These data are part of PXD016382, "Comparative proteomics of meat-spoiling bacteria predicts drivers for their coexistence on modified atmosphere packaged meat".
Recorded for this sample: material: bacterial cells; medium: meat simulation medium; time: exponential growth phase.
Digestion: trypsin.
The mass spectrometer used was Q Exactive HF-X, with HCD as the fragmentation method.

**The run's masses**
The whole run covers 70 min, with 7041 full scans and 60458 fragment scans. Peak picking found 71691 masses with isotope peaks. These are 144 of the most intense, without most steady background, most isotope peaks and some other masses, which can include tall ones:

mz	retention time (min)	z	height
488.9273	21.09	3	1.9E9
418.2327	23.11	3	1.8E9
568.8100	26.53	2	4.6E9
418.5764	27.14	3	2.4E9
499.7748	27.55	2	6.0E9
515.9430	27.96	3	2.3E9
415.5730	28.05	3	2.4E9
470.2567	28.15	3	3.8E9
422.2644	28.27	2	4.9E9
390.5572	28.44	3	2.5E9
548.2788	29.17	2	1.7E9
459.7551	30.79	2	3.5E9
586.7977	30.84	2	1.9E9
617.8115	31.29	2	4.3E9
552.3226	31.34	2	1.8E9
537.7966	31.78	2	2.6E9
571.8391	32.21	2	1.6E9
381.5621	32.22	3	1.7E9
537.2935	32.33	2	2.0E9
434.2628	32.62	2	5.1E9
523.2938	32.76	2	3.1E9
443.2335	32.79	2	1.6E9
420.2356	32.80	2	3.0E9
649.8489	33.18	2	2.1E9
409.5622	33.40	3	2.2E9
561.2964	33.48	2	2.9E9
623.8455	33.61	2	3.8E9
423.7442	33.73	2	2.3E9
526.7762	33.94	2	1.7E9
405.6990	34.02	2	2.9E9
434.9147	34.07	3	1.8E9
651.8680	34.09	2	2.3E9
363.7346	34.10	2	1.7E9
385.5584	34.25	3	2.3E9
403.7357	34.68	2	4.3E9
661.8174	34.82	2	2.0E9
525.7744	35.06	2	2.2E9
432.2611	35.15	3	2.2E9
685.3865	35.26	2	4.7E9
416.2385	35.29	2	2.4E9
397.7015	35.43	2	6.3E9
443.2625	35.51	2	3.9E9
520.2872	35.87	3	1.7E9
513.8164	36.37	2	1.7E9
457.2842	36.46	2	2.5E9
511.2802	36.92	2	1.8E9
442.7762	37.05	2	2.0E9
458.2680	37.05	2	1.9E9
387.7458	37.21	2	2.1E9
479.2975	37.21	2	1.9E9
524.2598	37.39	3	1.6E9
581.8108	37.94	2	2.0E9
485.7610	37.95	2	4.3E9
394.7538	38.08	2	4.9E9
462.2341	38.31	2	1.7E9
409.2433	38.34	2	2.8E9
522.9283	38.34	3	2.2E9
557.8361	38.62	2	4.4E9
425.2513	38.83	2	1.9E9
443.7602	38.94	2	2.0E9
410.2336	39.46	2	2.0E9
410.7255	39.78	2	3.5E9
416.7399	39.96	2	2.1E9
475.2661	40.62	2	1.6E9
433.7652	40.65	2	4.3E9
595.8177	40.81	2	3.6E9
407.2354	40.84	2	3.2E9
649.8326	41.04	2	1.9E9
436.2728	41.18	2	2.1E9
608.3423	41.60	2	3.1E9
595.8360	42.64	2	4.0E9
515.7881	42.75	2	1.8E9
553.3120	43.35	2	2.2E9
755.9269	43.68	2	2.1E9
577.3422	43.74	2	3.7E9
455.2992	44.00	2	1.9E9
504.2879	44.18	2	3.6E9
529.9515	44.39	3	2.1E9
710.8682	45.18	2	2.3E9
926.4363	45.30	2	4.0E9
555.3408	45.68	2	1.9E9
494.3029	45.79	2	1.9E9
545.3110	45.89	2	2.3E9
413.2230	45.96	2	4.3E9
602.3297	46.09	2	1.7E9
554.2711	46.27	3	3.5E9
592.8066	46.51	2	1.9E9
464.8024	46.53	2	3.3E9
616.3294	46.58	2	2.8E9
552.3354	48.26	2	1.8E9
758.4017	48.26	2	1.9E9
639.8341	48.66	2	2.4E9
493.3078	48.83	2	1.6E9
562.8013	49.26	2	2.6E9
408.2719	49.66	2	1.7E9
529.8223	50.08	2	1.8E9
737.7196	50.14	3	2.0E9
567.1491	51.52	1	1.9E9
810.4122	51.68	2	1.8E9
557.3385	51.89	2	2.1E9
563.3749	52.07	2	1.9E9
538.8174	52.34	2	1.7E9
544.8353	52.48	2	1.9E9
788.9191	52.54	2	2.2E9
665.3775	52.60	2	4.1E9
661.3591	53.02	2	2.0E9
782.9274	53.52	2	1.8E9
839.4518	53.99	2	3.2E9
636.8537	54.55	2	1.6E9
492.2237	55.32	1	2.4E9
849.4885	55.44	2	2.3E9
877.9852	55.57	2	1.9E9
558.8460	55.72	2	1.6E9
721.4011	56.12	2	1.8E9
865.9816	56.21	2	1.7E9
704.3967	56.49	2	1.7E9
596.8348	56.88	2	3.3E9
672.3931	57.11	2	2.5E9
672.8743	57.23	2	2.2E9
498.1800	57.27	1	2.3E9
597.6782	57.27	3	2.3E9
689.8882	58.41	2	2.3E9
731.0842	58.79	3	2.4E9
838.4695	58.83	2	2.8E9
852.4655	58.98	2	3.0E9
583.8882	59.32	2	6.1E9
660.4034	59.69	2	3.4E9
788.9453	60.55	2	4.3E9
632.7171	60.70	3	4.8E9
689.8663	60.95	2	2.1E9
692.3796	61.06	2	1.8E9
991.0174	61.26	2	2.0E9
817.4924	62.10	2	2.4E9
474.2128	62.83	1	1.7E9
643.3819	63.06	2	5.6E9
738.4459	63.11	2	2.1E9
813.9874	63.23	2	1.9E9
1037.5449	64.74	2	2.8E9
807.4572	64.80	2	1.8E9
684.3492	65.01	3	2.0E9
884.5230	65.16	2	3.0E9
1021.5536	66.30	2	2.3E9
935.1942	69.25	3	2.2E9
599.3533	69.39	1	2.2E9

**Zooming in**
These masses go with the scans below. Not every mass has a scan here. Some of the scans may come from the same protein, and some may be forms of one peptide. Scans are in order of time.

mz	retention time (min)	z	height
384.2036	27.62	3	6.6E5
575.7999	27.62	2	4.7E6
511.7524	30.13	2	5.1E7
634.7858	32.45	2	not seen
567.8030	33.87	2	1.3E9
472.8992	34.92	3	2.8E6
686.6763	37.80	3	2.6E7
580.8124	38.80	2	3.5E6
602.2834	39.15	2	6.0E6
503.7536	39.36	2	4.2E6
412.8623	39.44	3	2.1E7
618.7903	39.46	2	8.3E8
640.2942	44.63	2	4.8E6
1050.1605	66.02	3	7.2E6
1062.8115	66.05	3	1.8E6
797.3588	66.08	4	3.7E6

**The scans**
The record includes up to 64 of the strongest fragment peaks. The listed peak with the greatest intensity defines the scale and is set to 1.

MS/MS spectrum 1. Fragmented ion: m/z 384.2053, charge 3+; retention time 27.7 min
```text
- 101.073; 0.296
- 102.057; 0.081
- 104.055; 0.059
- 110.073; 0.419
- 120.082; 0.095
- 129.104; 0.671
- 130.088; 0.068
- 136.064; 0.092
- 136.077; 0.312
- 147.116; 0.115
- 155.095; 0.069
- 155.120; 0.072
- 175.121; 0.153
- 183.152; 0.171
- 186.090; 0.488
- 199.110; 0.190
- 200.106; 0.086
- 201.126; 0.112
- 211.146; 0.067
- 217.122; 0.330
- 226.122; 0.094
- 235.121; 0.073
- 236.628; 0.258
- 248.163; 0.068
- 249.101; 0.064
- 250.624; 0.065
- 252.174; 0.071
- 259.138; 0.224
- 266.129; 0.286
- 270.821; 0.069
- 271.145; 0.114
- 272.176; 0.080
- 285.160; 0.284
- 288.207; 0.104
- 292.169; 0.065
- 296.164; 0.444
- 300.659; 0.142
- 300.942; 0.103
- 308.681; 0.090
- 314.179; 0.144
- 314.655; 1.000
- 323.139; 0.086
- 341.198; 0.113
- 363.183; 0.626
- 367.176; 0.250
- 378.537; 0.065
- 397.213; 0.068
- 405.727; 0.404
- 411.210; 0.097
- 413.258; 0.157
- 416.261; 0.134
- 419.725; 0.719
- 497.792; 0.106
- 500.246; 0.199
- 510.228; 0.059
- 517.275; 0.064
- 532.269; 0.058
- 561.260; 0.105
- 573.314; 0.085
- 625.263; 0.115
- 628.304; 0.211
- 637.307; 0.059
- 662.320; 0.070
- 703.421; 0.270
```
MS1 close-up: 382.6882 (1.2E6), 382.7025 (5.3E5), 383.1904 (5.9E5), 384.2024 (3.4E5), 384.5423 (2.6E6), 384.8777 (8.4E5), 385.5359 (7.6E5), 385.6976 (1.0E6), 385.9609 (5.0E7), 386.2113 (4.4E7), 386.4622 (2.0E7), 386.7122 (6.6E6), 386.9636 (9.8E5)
Match: KAGGVLDM[Oxidation]DTK - 90%
Assigned peaks: y1 at 147.12, y2 at 248.16, y3 at 363.18, y4 at 510.23, y5 at 625.26, b4 at 314.18, b5 at 413.26, y1-H2O at 129.10, y1-NH3 at 130.09, y5-CH4SO at 561.26, imm. M at 104.06

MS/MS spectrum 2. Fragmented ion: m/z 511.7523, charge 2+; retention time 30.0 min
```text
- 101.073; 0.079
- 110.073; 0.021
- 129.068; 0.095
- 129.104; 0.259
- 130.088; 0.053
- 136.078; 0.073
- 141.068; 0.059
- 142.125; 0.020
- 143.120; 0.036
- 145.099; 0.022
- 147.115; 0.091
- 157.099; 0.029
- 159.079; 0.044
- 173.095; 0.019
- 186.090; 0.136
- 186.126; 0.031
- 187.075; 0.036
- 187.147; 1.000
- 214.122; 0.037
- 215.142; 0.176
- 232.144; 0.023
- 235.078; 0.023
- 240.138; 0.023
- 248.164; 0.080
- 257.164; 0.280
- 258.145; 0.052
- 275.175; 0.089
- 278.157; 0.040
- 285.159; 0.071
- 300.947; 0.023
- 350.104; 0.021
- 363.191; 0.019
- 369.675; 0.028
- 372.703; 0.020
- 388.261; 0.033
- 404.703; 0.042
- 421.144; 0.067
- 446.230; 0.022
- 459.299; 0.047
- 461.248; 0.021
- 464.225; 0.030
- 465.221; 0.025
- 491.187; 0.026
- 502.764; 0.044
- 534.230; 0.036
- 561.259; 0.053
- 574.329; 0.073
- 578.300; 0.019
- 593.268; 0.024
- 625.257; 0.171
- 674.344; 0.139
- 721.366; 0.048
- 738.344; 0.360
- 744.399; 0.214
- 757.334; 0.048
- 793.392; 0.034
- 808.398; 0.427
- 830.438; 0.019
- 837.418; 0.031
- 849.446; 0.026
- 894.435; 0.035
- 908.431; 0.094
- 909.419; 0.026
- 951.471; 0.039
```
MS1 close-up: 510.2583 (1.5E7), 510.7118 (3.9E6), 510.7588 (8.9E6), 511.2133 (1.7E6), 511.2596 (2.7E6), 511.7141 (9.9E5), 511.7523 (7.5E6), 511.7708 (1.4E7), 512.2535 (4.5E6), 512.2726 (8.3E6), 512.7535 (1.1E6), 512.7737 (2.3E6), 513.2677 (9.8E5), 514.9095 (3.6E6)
Relative to scan 1, the neutral mass is about 128.10 Da lighter. Shared peaks include scan 1's y1, y2, y3 and y5. Moved by the same mass: scan 1's b5 to 285.16 (b4 here).
Match: AGGVLDM[Oxidation]DTK - 99%
Assigned peaks: y1 at 147.12, y2 at 248.16, y3 at 363.19, y5 at 625.26, y6 at 738.34, y6 2+ at 369.68, y7 at 837.42, y8 at 894.44, y9 at 951.47, b2 at 129.07, b3 at 186.09, b4 at 285.16, y1-H2O at 129.10, y1-NH3 at 130.09, y4-CH4SO at 446.23, y5-CH4SO at 561.26, y6-CH4SO at 674.34, y8-CH4SO at 830.44, b8-H2O at 757.33, a2 at 101.07, a4 at 257.16, int. GGV at 214.12, int. LDM[Oxidation]D at 491.19
Another precursor seems to contribute: TLSM[Oxidation]DAIQK [z=2] - b2 at 215.14, y2 at 275.18, y3 at 388.26, y4 at 459.30, y5 at 574.33, y6 at 721.37, y7 at 808.40

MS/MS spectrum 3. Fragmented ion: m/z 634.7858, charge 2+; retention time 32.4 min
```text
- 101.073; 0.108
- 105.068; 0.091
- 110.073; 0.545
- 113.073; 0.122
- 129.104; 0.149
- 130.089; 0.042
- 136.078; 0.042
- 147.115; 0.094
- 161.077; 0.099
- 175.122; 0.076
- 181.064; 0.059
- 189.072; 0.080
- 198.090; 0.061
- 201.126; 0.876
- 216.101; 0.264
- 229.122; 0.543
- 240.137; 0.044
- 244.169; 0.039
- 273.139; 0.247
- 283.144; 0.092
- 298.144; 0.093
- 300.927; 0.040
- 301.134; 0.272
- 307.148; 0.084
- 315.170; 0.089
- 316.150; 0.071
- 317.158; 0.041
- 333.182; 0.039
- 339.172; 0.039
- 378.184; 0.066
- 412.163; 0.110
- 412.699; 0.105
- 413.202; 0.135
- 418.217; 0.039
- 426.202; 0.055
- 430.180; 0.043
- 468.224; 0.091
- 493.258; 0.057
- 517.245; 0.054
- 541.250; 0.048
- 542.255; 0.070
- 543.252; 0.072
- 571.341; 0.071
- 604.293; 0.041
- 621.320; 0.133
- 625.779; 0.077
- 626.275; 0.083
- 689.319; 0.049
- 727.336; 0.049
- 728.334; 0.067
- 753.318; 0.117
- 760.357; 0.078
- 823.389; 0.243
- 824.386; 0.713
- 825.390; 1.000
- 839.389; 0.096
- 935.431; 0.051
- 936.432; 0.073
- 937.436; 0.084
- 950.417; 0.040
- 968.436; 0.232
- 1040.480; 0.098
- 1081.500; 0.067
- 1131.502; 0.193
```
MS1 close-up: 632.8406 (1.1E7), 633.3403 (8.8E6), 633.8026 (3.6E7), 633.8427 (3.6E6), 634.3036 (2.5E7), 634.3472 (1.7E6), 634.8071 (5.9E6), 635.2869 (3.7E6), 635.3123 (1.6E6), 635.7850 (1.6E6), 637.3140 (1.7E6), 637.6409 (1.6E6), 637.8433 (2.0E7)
Match: HYEW[Dioxidation]QGFNR - 90%
Assigned peaks: y1 at 175.12, y4 at 493.26, y5 at 621.32, y6 at 839.39, y7 at 968.44, y8 at 1131.50, b2 at 301.13, b3 at 430.18, y5-NH3 at 604.29, y7-H2O at 950.42, b3-H2O at 412.16, a2 at 273.14, precursor-H2O 2+ at 625.78, precursor-NH3 2+ at 626.28, imm. Q at 101.07, imm. H at 110.07, imm. Y at 136.08

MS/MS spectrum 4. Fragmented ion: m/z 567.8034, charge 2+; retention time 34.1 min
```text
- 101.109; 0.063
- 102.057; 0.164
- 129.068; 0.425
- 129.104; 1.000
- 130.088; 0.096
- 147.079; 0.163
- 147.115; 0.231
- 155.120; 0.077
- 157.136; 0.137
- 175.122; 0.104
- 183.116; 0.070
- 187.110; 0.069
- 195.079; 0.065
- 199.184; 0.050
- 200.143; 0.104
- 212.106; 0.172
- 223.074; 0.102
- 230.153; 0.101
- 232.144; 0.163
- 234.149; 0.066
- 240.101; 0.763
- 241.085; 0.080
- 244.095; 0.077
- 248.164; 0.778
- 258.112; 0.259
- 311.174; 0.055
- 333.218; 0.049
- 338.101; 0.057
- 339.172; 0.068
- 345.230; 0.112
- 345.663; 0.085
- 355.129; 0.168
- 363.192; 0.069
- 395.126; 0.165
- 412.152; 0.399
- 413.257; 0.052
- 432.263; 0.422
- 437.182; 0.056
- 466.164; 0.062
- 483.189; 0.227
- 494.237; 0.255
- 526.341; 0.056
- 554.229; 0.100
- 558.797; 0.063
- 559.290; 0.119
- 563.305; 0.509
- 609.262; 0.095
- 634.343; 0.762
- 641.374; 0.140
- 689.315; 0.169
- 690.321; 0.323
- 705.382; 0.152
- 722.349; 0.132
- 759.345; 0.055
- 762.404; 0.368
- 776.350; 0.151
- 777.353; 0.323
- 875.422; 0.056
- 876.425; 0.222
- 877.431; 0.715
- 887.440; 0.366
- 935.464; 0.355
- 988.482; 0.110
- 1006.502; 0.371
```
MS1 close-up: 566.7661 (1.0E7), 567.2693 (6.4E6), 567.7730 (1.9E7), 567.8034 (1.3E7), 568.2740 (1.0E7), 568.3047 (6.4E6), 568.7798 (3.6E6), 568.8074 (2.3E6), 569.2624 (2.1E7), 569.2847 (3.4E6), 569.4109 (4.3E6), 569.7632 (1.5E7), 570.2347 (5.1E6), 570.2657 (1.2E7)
Against scan 1, the neutral mass is about 16.00 Da lighter. Recurring here: that scan's b5, y1, y2 and y3. Shifted by that mass: scan 1's y4 to 494.24, y5 to 609.26.
Match: KAGGVLDMDTK - 99%
Assigned peaks: y1 at 147.12, y2 at 248.16, y3 at 363.19, y4 at 494.24, y5 at 609.26, y6 at 722.35, y9 at 935.46, y10 at 1006.50, b2 at 200.14, b5 at 413.26, b6 at 526.34, b7 at 641.37, b9 at 887.44, b10 at 988.48, y1-H2O at 129.10, y1-NH3 at 130.09, y2-H2O at 230.15, b2-NH3 at 183.12, a1 at 101.11, precursor-H2O 2+ at 558.80, precursor-NH3 2+ at 559.29

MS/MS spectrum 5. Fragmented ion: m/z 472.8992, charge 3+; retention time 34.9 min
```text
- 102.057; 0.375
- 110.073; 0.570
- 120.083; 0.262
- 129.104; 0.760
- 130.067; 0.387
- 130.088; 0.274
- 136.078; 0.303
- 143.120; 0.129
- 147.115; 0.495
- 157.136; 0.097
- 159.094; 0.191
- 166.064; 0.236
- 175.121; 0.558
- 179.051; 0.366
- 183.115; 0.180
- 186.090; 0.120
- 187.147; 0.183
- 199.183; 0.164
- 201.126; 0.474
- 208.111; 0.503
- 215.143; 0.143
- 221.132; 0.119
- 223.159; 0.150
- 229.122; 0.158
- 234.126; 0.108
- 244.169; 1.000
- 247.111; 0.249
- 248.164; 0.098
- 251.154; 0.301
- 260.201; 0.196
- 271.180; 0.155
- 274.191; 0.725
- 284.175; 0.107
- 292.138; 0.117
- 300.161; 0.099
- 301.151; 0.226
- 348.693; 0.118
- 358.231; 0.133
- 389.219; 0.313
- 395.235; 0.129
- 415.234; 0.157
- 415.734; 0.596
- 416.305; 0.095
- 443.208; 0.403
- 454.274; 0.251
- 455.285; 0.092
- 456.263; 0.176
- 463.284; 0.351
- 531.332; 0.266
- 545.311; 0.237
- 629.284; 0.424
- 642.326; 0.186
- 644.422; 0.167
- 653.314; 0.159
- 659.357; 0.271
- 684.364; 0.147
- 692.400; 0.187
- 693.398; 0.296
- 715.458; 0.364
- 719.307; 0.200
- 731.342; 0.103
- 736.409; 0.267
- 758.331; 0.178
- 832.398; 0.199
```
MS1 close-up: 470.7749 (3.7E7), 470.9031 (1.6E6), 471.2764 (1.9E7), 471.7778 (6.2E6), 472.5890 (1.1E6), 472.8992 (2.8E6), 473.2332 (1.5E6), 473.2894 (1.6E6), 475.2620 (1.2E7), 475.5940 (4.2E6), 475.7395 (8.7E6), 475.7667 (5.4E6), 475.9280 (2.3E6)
Match: NRGDWENGVDVR - 99%
Assigned peaks: y1 at 175.12, y2 at 274.19, y3 at 389.22, y5 at 545.31, y6 at 659.36, b4 at 443.21, b5 at 629.28, b6 at 758.33, y6-NH3 at 642.33, imm. E at 102.06, imm. W at 159.09

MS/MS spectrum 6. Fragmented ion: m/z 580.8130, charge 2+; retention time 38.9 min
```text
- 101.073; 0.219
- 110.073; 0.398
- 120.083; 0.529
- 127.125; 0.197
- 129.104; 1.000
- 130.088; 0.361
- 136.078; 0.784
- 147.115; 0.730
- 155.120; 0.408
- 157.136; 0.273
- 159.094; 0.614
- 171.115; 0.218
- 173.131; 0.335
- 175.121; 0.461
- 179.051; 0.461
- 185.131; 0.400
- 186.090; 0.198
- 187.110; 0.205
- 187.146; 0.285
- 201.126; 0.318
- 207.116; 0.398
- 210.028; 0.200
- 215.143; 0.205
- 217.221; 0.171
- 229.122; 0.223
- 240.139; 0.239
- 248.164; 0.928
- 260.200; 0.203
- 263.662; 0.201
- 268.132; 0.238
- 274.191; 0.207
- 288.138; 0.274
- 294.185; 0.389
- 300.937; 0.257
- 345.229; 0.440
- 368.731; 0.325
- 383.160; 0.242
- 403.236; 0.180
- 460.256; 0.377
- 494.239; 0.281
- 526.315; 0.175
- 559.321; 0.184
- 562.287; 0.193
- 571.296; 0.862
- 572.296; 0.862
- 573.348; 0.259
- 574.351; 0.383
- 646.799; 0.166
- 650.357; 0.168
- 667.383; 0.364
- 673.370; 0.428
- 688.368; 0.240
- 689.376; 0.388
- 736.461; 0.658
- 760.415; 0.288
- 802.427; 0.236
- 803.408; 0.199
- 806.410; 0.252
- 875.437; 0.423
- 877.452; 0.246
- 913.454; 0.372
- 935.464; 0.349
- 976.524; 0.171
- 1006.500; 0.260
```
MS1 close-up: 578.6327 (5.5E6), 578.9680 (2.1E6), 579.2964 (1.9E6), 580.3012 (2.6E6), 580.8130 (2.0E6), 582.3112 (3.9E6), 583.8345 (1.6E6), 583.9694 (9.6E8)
Compared with scan 4, the neutral mass is about 26.02 Da heavier. The peaks in common include that scan's y1, y2, y4, y9 and y10. Shifted by that mass: scan 4's b7 to 667.38, b9 to 913.45.
Match: [Delta:H(2)C(2)]-KAGGVLDMDTK - 90%
Assigned peaks: y1 at 147.12, y2 at 248.16, y4 at 494.24, y9 at 935.46, y10 at 1006.50, b1 at 155.12, b7 at 667.38, b9 at 913.45, y1-H2O at 129.10, y1-NH3 at 130.09, y7-H2O at 803.41, b7-NH3 at 650.36, a1 at 127.13, precursor-NH3 2+ at 572.30, int. AGG at 186.09

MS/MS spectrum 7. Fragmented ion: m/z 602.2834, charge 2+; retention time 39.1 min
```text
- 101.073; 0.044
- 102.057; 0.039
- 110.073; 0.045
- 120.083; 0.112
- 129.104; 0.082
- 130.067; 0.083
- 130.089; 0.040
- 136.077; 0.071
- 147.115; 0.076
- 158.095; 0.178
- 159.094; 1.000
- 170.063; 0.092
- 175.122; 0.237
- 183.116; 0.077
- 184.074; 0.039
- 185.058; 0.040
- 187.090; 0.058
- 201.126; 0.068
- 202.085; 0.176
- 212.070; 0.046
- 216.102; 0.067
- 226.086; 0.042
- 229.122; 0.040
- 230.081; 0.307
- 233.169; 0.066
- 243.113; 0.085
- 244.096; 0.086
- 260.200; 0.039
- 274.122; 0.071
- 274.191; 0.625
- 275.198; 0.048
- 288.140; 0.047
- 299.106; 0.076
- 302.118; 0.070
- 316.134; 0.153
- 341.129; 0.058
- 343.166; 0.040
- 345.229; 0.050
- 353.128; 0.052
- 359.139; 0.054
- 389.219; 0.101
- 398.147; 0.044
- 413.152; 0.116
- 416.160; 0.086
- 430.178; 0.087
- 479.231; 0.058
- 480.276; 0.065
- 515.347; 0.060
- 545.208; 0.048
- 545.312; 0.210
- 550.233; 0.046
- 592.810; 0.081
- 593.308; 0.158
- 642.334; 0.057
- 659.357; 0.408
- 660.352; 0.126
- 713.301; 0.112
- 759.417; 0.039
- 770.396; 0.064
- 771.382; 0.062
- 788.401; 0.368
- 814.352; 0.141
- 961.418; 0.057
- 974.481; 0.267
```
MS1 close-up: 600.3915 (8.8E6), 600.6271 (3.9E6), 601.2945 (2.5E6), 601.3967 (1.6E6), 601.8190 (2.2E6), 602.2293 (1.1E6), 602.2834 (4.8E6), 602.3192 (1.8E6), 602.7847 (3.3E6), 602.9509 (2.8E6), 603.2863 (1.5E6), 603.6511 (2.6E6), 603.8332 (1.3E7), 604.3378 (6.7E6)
Compared with scan 5, this peptide measures about 213.12 Da lighter. Recurring here: that scan's y1, y2, y3, y5 and y6. Shifted by that mass: scan 5's b4 to 230.08 (b2 here), b5 to 416.16 (b3 here), b6 to 545.21 (b4 here).
Match: [Carbamidomethyl]-GDWENGVDVR - 65% or GD[Carbamidomethyl]WENGVDVR - 5% or something else - 30%
The doubt is over which residue is modified.
Assigned peaks under the best match: y1 at 175.12, y2 at 274.19, y3 at 389.22, y5 at 545.31, y6 at 659.36, y7 at 788.40, y8 at 974.48, b2 at 230.08, b3 at 416.16, b4 at 545.21, y1-NH3 at 158.10, y6-NH3 at 642.33, y7-H2O at 770.40, y7-NH3 at 771.38, y8-NH3 2+ at 479.23, b2-H2O at 212.07, a2 at 202.09, int. EN-CO at 216.10, int. EN-H2O at 226.09, int. EN at 244.10, int. DW-CO at 274.12, int. WE-CO at 288.14, int. DW at 302.12, int. WE at 316.13, int. WEN at 430.18, imm. E at 102.06, imm. W at 159.09

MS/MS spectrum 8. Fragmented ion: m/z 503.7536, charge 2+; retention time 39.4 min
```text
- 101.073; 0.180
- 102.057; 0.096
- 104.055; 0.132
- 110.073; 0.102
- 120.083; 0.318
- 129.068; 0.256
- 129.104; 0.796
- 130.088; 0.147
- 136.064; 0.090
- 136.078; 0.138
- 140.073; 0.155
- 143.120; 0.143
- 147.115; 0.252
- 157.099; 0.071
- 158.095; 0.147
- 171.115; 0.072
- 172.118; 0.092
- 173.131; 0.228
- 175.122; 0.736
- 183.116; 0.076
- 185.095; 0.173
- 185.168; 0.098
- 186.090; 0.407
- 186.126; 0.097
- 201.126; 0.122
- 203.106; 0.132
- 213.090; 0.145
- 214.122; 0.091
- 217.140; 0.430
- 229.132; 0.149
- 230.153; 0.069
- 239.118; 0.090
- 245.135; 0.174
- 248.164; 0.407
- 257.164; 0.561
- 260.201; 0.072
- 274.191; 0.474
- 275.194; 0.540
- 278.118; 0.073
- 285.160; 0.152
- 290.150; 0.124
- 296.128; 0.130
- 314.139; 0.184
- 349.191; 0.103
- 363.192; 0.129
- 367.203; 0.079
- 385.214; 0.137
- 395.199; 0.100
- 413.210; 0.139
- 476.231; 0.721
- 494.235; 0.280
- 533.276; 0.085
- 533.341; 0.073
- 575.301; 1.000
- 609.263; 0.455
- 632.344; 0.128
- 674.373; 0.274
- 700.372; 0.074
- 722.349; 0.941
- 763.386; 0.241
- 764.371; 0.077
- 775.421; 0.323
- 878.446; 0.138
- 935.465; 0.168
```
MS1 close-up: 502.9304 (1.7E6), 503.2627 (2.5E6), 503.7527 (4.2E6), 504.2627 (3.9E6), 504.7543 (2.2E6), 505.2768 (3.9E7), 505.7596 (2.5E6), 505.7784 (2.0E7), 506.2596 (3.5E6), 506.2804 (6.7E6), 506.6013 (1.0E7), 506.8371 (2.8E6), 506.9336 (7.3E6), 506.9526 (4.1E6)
Compared with scan 2, the neutral mass is about 16.00 Da lighter. Recurring here: scan 2's b2, b3, b4, y1, y2 and y3. Shifted by that mass: that scan's y5 to 609.26, y6 to 722.35, y8 to 878.45, y9 to 935.47.
Match: AGGVLDMDTK - 99%
Assigned peaks: y1 at 147.12, y2 at 248.16, y3 at 363.19, y4 at 494.24, y5 at 609.26, y6 at 722.35, y8 at 878.45, y9 at 935.47, b2 at 129.07, b3 at 186.09, b4 at 285.16, y1-H2O at 129.10, y1-NH3 at 130.09, y2-H2O at 230.15, y5-H2O 2+ at 296.13, a2 at 101.07, a3 at 158.10, a4 at 257.16, int. GGV at 214.12, int. GVLD at 385.21, imm. M at 104.06

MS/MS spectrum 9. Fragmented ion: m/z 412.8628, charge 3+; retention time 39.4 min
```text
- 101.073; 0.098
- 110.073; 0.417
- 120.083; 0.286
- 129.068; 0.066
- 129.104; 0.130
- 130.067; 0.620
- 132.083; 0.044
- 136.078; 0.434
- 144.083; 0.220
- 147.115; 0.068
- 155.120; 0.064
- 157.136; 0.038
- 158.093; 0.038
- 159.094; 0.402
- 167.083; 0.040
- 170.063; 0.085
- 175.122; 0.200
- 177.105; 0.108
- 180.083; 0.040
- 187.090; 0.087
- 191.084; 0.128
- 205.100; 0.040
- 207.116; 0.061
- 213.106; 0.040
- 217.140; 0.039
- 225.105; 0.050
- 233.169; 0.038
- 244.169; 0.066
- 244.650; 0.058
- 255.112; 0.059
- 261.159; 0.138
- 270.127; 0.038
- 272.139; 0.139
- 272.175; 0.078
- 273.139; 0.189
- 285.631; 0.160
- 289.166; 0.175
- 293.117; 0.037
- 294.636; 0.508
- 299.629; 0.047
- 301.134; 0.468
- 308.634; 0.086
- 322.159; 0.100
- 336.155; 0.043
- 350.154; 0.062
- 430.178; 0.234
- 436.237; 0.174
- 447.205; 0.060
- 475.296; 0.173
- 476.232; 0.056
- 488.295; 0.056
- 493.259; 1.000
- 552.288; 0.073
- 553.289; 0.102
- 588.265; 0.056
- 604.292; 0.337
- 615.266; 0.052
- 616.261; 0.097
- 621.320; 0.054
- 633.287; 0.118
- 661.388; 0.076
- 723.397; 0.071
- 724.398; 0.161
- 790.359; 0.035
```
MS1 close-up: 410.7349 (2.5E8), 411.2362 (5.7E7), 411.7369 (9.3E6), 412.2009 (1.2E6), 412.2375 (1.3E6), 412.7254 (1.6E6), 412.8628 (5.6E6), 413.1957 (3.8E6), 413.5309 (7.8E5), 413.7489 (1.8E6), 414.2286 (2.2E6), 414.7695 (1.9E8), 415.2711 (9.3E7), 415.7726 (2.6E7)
Against scan 3, this peptide measures about 31.99 Da lighter. Recurring here: that scan's b2, b3, y1, y4 and y5.
Match: HYEWQGFNR - 99%
Assigned peaks: y1 at 175.12, y2 at 289.17, y3 at 436.24, y4 at 493.26, y5 at 621.32, b2 at 301.13, b3 at 430.18, b4 at 616.26, b4 2+ at 308.63, y1-NH3 at 158.09, y2-NH3 at 272.14, y4-NH3 at 476.23, y5-NH3 at 604.29, b4-H2O 2+ at 299.63, a2 at 273.14, a4 at 588.27, int. GF-CO at 177.11, int. GF at 205.10, int. YE at 293.12, int. QGFN at 447.21, imm. Q at 101.07, imm. H at 110.07, imm. F at 120.08, imm. Y at 136.08, imm. W at 159.09

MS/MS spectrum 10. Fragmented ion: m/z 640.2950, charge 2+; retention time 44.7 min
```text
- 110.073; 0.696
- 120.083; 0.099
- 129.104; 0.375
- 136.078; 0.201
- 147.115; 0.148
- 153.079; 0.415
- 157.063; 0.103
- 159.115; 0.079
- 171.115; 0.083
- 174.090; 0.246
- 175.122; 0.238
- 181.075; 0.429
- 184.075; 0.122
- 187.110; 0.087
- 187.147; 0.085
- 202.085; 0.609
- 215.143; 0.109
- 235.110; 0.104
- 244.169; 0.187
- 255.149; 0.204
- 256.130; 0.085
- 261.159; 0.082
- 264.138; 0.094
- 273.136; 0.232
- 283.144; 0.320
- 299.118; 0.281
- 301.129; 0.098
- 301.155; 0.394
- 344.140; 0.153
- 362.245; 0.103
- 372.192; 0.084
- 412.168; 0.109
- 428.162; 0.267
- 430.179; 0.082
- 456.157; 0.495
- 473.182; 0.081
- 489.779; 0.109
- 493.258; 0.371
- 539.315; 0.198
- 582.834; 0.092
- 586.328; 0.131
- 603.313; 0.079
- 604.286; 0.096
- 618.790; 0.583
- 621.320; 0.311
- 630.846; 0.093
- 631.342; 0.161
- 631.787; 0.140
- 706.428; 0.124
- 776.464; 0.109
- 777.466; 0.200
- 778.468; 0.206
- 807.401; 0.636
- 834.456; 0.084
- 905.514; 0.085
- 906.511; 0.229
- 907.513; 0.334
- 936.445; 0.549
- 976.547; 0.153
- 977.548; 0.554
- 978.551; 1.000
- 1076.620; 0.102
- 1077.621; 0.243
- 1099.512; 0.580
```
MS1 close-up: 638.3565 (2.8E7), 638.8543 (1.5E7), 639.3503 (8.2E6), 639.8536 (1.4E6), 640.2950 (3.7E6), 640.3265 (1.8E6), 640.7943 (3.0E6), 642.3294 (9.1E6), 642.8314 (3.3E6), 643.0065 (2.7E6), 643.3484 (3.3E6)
Compared with scan 9, the neutral mass is about 43.01 Da heavier. Shared peaks include that scan's y1, y4 and y5. Shifted by that mass: that scan's b2 to 344.14, b3 to 473.18.
Match: [Carbamyl]-HYEWQGFNR - 85% or something else - 15%
Assigned peaks: y1 at 175.12, y4 at 493.26, y5 at 621.32, y6 at 807.40, y7 at 936.45, y8 at 1099.51, b1 at 181.08, b2 at 344.14, b3 at 473.18, a1 at 153.08, imm. H at 110.07, imm. F at 120.08, imm. Y at 136.08

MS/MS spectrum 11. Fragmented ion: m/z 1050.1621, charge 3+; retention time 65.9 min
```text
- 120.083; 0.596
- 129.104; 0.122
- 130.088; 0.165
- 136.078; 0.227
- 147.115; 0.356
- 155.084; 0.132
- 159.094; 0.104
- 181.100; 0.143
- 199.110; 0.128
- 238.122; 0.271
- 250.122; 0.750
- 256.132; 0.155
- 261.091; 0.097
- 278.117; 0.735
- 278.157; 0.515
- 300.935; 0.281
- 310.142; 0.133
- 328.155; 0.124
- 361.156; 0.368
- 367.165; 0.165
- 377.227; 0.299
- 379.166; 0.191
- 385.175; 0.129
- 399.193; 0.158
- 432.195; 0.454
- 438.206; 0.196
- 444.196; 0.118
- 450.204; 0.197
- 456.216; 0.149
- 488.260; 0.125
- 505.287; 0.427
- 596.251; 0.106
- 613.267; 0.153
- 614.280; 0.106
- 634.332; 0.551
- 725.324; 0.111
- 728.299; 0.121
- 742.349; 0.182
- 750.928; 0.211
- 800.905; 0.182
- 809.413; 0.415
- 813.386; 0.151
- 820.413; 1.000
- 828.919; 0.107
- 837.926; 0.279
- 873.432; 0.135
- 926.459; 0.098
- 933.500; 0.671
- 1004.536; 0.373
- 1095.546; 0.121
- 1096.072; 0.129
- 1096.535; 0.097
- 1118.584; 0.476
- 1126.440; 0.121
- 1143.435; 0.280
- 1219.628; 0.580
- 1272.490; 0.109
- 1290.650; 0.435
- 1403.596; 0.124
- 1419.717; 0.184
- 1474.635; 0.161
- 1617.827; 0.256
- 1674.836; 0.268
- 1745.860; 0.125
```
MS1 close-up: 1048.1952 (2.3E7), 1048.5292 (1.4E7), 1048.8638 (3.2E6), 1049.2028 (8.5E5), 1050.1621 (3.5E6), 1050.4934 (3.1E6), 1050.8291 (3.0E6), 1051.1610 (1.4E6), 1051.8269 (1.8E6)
Match: NYTAYDGDDQFLAGPTEATNALWEQVMK - 99%
Assigned peaks: y1 at 147.12, y2 at 278.16, y3 at 377.23, y4 at 505.29, y5 at 634.33, y6 at 820.41, y7 at 933.50, y8 at 1004.54, y9 at 1118.58, y10 at 1219.63, y12 at 1419.72, y14 at 1617.83, y14 2+ at 809.41, y15 at 1674.84, y15 2+ at 837.93, b2 at 278.12, b3 at 379.17, b4 at 450.20, b5 at 613.27, b6 at 728.30, b10 at 1143.44, b12 at 1403.60, b13 at 1474.64, y1-H2O at 129.10, y1-NH3 at 130.09, y4-NH3 at 488.26, y14-NH3 2+ at 800.91, y15-H2O 2+ at 828.92, b2-NH3 at 261.09, b3-H2O at 361.16, b4-H2O at 432.20, b11-H2O at 1272.49, a2 at 250.12, int. GP at 155.08, int. PT-H2O at 181.10, int. PT at 199.11, int. GPT-H2O at 238.12, int. GPT at 256.13, int. PTE-H2O at 310.14, int. PTE at 328.16, int. GPTE at 385.18, int. PTEA at 399.19, int. WEQ at 444.20, imm. F at 120.08, imm. Y at 136.08, imm. W at 159.09

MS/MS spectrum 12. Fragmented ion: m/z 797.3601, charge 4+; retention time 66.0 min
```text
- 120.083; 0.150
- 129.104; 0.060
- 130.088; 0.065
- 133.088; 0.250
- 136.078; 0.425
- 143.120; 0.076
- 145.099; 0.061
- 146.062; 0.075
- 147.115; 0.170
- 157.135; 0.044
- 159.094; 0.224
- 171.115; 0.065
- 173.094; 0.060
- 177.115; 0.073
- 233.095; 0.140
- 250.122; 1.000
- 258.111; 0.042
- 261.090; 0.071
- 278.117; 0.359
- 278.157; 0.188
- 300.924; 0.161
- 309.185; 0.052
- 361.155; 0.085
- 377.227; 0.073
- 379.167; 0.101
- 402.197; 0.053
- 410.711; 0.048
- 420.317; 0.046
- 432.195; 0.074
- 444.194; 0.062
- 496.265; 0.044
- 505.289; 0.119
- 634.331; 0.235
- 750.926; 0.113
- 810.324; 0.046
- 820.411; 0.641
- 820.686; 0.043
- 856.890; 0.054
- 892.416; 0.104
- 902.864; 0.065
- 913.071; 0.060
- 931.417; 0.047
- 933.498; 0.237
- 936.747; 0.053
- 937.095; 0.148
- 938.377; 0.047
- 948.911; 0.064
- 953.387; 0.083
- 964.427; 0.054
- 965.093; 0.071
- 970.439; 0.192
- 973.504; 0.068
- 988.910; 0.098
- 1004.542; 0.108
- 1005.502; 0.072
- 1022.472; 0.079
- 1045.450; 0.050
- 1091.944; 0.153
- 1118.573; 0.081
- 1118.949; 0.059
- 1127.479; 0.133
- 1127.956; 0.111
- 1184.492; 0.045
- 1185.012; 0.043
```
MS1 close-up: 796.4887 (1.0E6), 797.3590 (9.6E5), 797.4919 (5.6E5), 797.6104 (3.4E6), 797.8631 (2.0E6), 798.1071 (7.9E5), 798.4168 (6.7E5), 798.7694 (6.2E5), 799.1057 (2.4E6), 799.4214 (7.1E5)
Against scan 11, this peptide measures about 37.95 Da heavier. Recurring here: that scan's y2, y3, y4, y5, y6, y7, y8 and y9. Shifted by that mass, divided by the ion's charge: scan 11's y15 2+ to 856.89.
Match: NYTAYDGDDQFLAGPTEATNALWEQVMK plus a calcium ion in place of two protons (+37.947 Da), site not determined - 90%
Assigned peaks: y1 at 147.12, y2 at 278.16, y3 at 377.23, y4 at 505.29, y5 at 634.33, y6 at 820.41, y6 2+ at 410.71, y7 at 933.50, y8 at 1004.54, y9 at 1118.57, y15 2+ at 856.89, y16 2+ at 892.42, b2 at 278.12, b3 at 379.17, y1-H2O at 129.10, y1-NH3 at 130.09, y6-NH3 2+ at 402.20, b2-NH3 at 261.09, b3-H2O at 361.16, b4-H2O at 432.20, a2 at 250.12, int. TA-CO at 145.10, int. TA at 173.09, int. EQ at 258.11, int. WEQ at 444.19, imm. F at 120.08, imm. Y at 136.08, imm. W at 159.09

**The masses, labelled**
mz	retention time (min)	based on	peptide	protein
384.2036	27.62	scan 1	KAGGVLDM[Oxidation]DTK	Formate acetyltransferase (A0A291KJ35)
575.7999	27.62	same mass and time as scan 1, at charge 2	KAGGVLDM[Oxidation]DTK	Formate acetyltransferase (A0A291KJ35)
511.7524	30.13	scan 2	AGGVLDM[Oxidation]DTK	Formate acetyltransferase (A0A291KJ35)
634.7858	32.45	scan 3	HYEW[Dioxidation]QGFNR	Formate acetyltransferase (A0A291KJ35)
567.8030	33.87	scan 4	KAGGVLDMDTK	Formate acetyltransferase (A0A291KJ35)
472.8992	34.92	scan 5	NRGDWENGVDVR	Formate acetyltransferase (A0A291KJ35)
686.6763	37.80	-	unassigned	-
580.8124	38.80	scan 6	[Delta:H(2)C(2)]-KAGGVLDMDTK	Formate acetyltransferase (A0A291KJ35)
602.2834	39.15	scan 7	[Carbamidomethyl]-GDWENGVDVR (uncertain)	Formate acetyltransferase (A0A291KJ35), if the peptide is right
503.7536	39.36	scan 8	AGGVLDMDTK	Formate acetyltransferase (A0A291KJ35)
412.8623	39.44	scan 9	HYEWQGFNR	Formate acetyltransferase (A0A291KJ35)
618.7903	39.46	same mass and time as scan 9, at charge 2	HYEWQGFNR	Formate acetyltransferase (A0A291KJ35)
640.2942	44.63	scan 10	[Carbamyl]-HYEWQGFNR	Formate acetyltransferase (A0A291KJ35)
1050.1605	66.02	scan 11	NYTAYDGDDQFLAGPTEATNALWEQVMK	Formate acetyltransferase (A0A291KJ35)
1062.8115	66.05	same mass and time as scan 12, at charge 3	NYTAYDGDDQFLAGPTEATNALWEQVMK, carrying a calcium ion in place of two protons (+37.947 Da) at an undetermined site	Formate acetyltransferase (A0A291KJ35)
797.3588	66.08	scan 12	NYTAYDGDDQFLAGPTEATNALWEQVMK with a calcium ion in place of two protons (+37.947 Da); the site is not settled	Formate acetyltransferase (A0A291KJ35)

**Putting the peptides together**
- Scans 1, 2, 3, 4, 5, 6, 8, 9, 10, 11 and 12: 5 peptides of Formate acetyltransferase (CNY62_04630, A0A291KJ35). These scans cover residues 9-27, 33-60 and 67-77 of its 750 residues. Scan 7 may belong here too.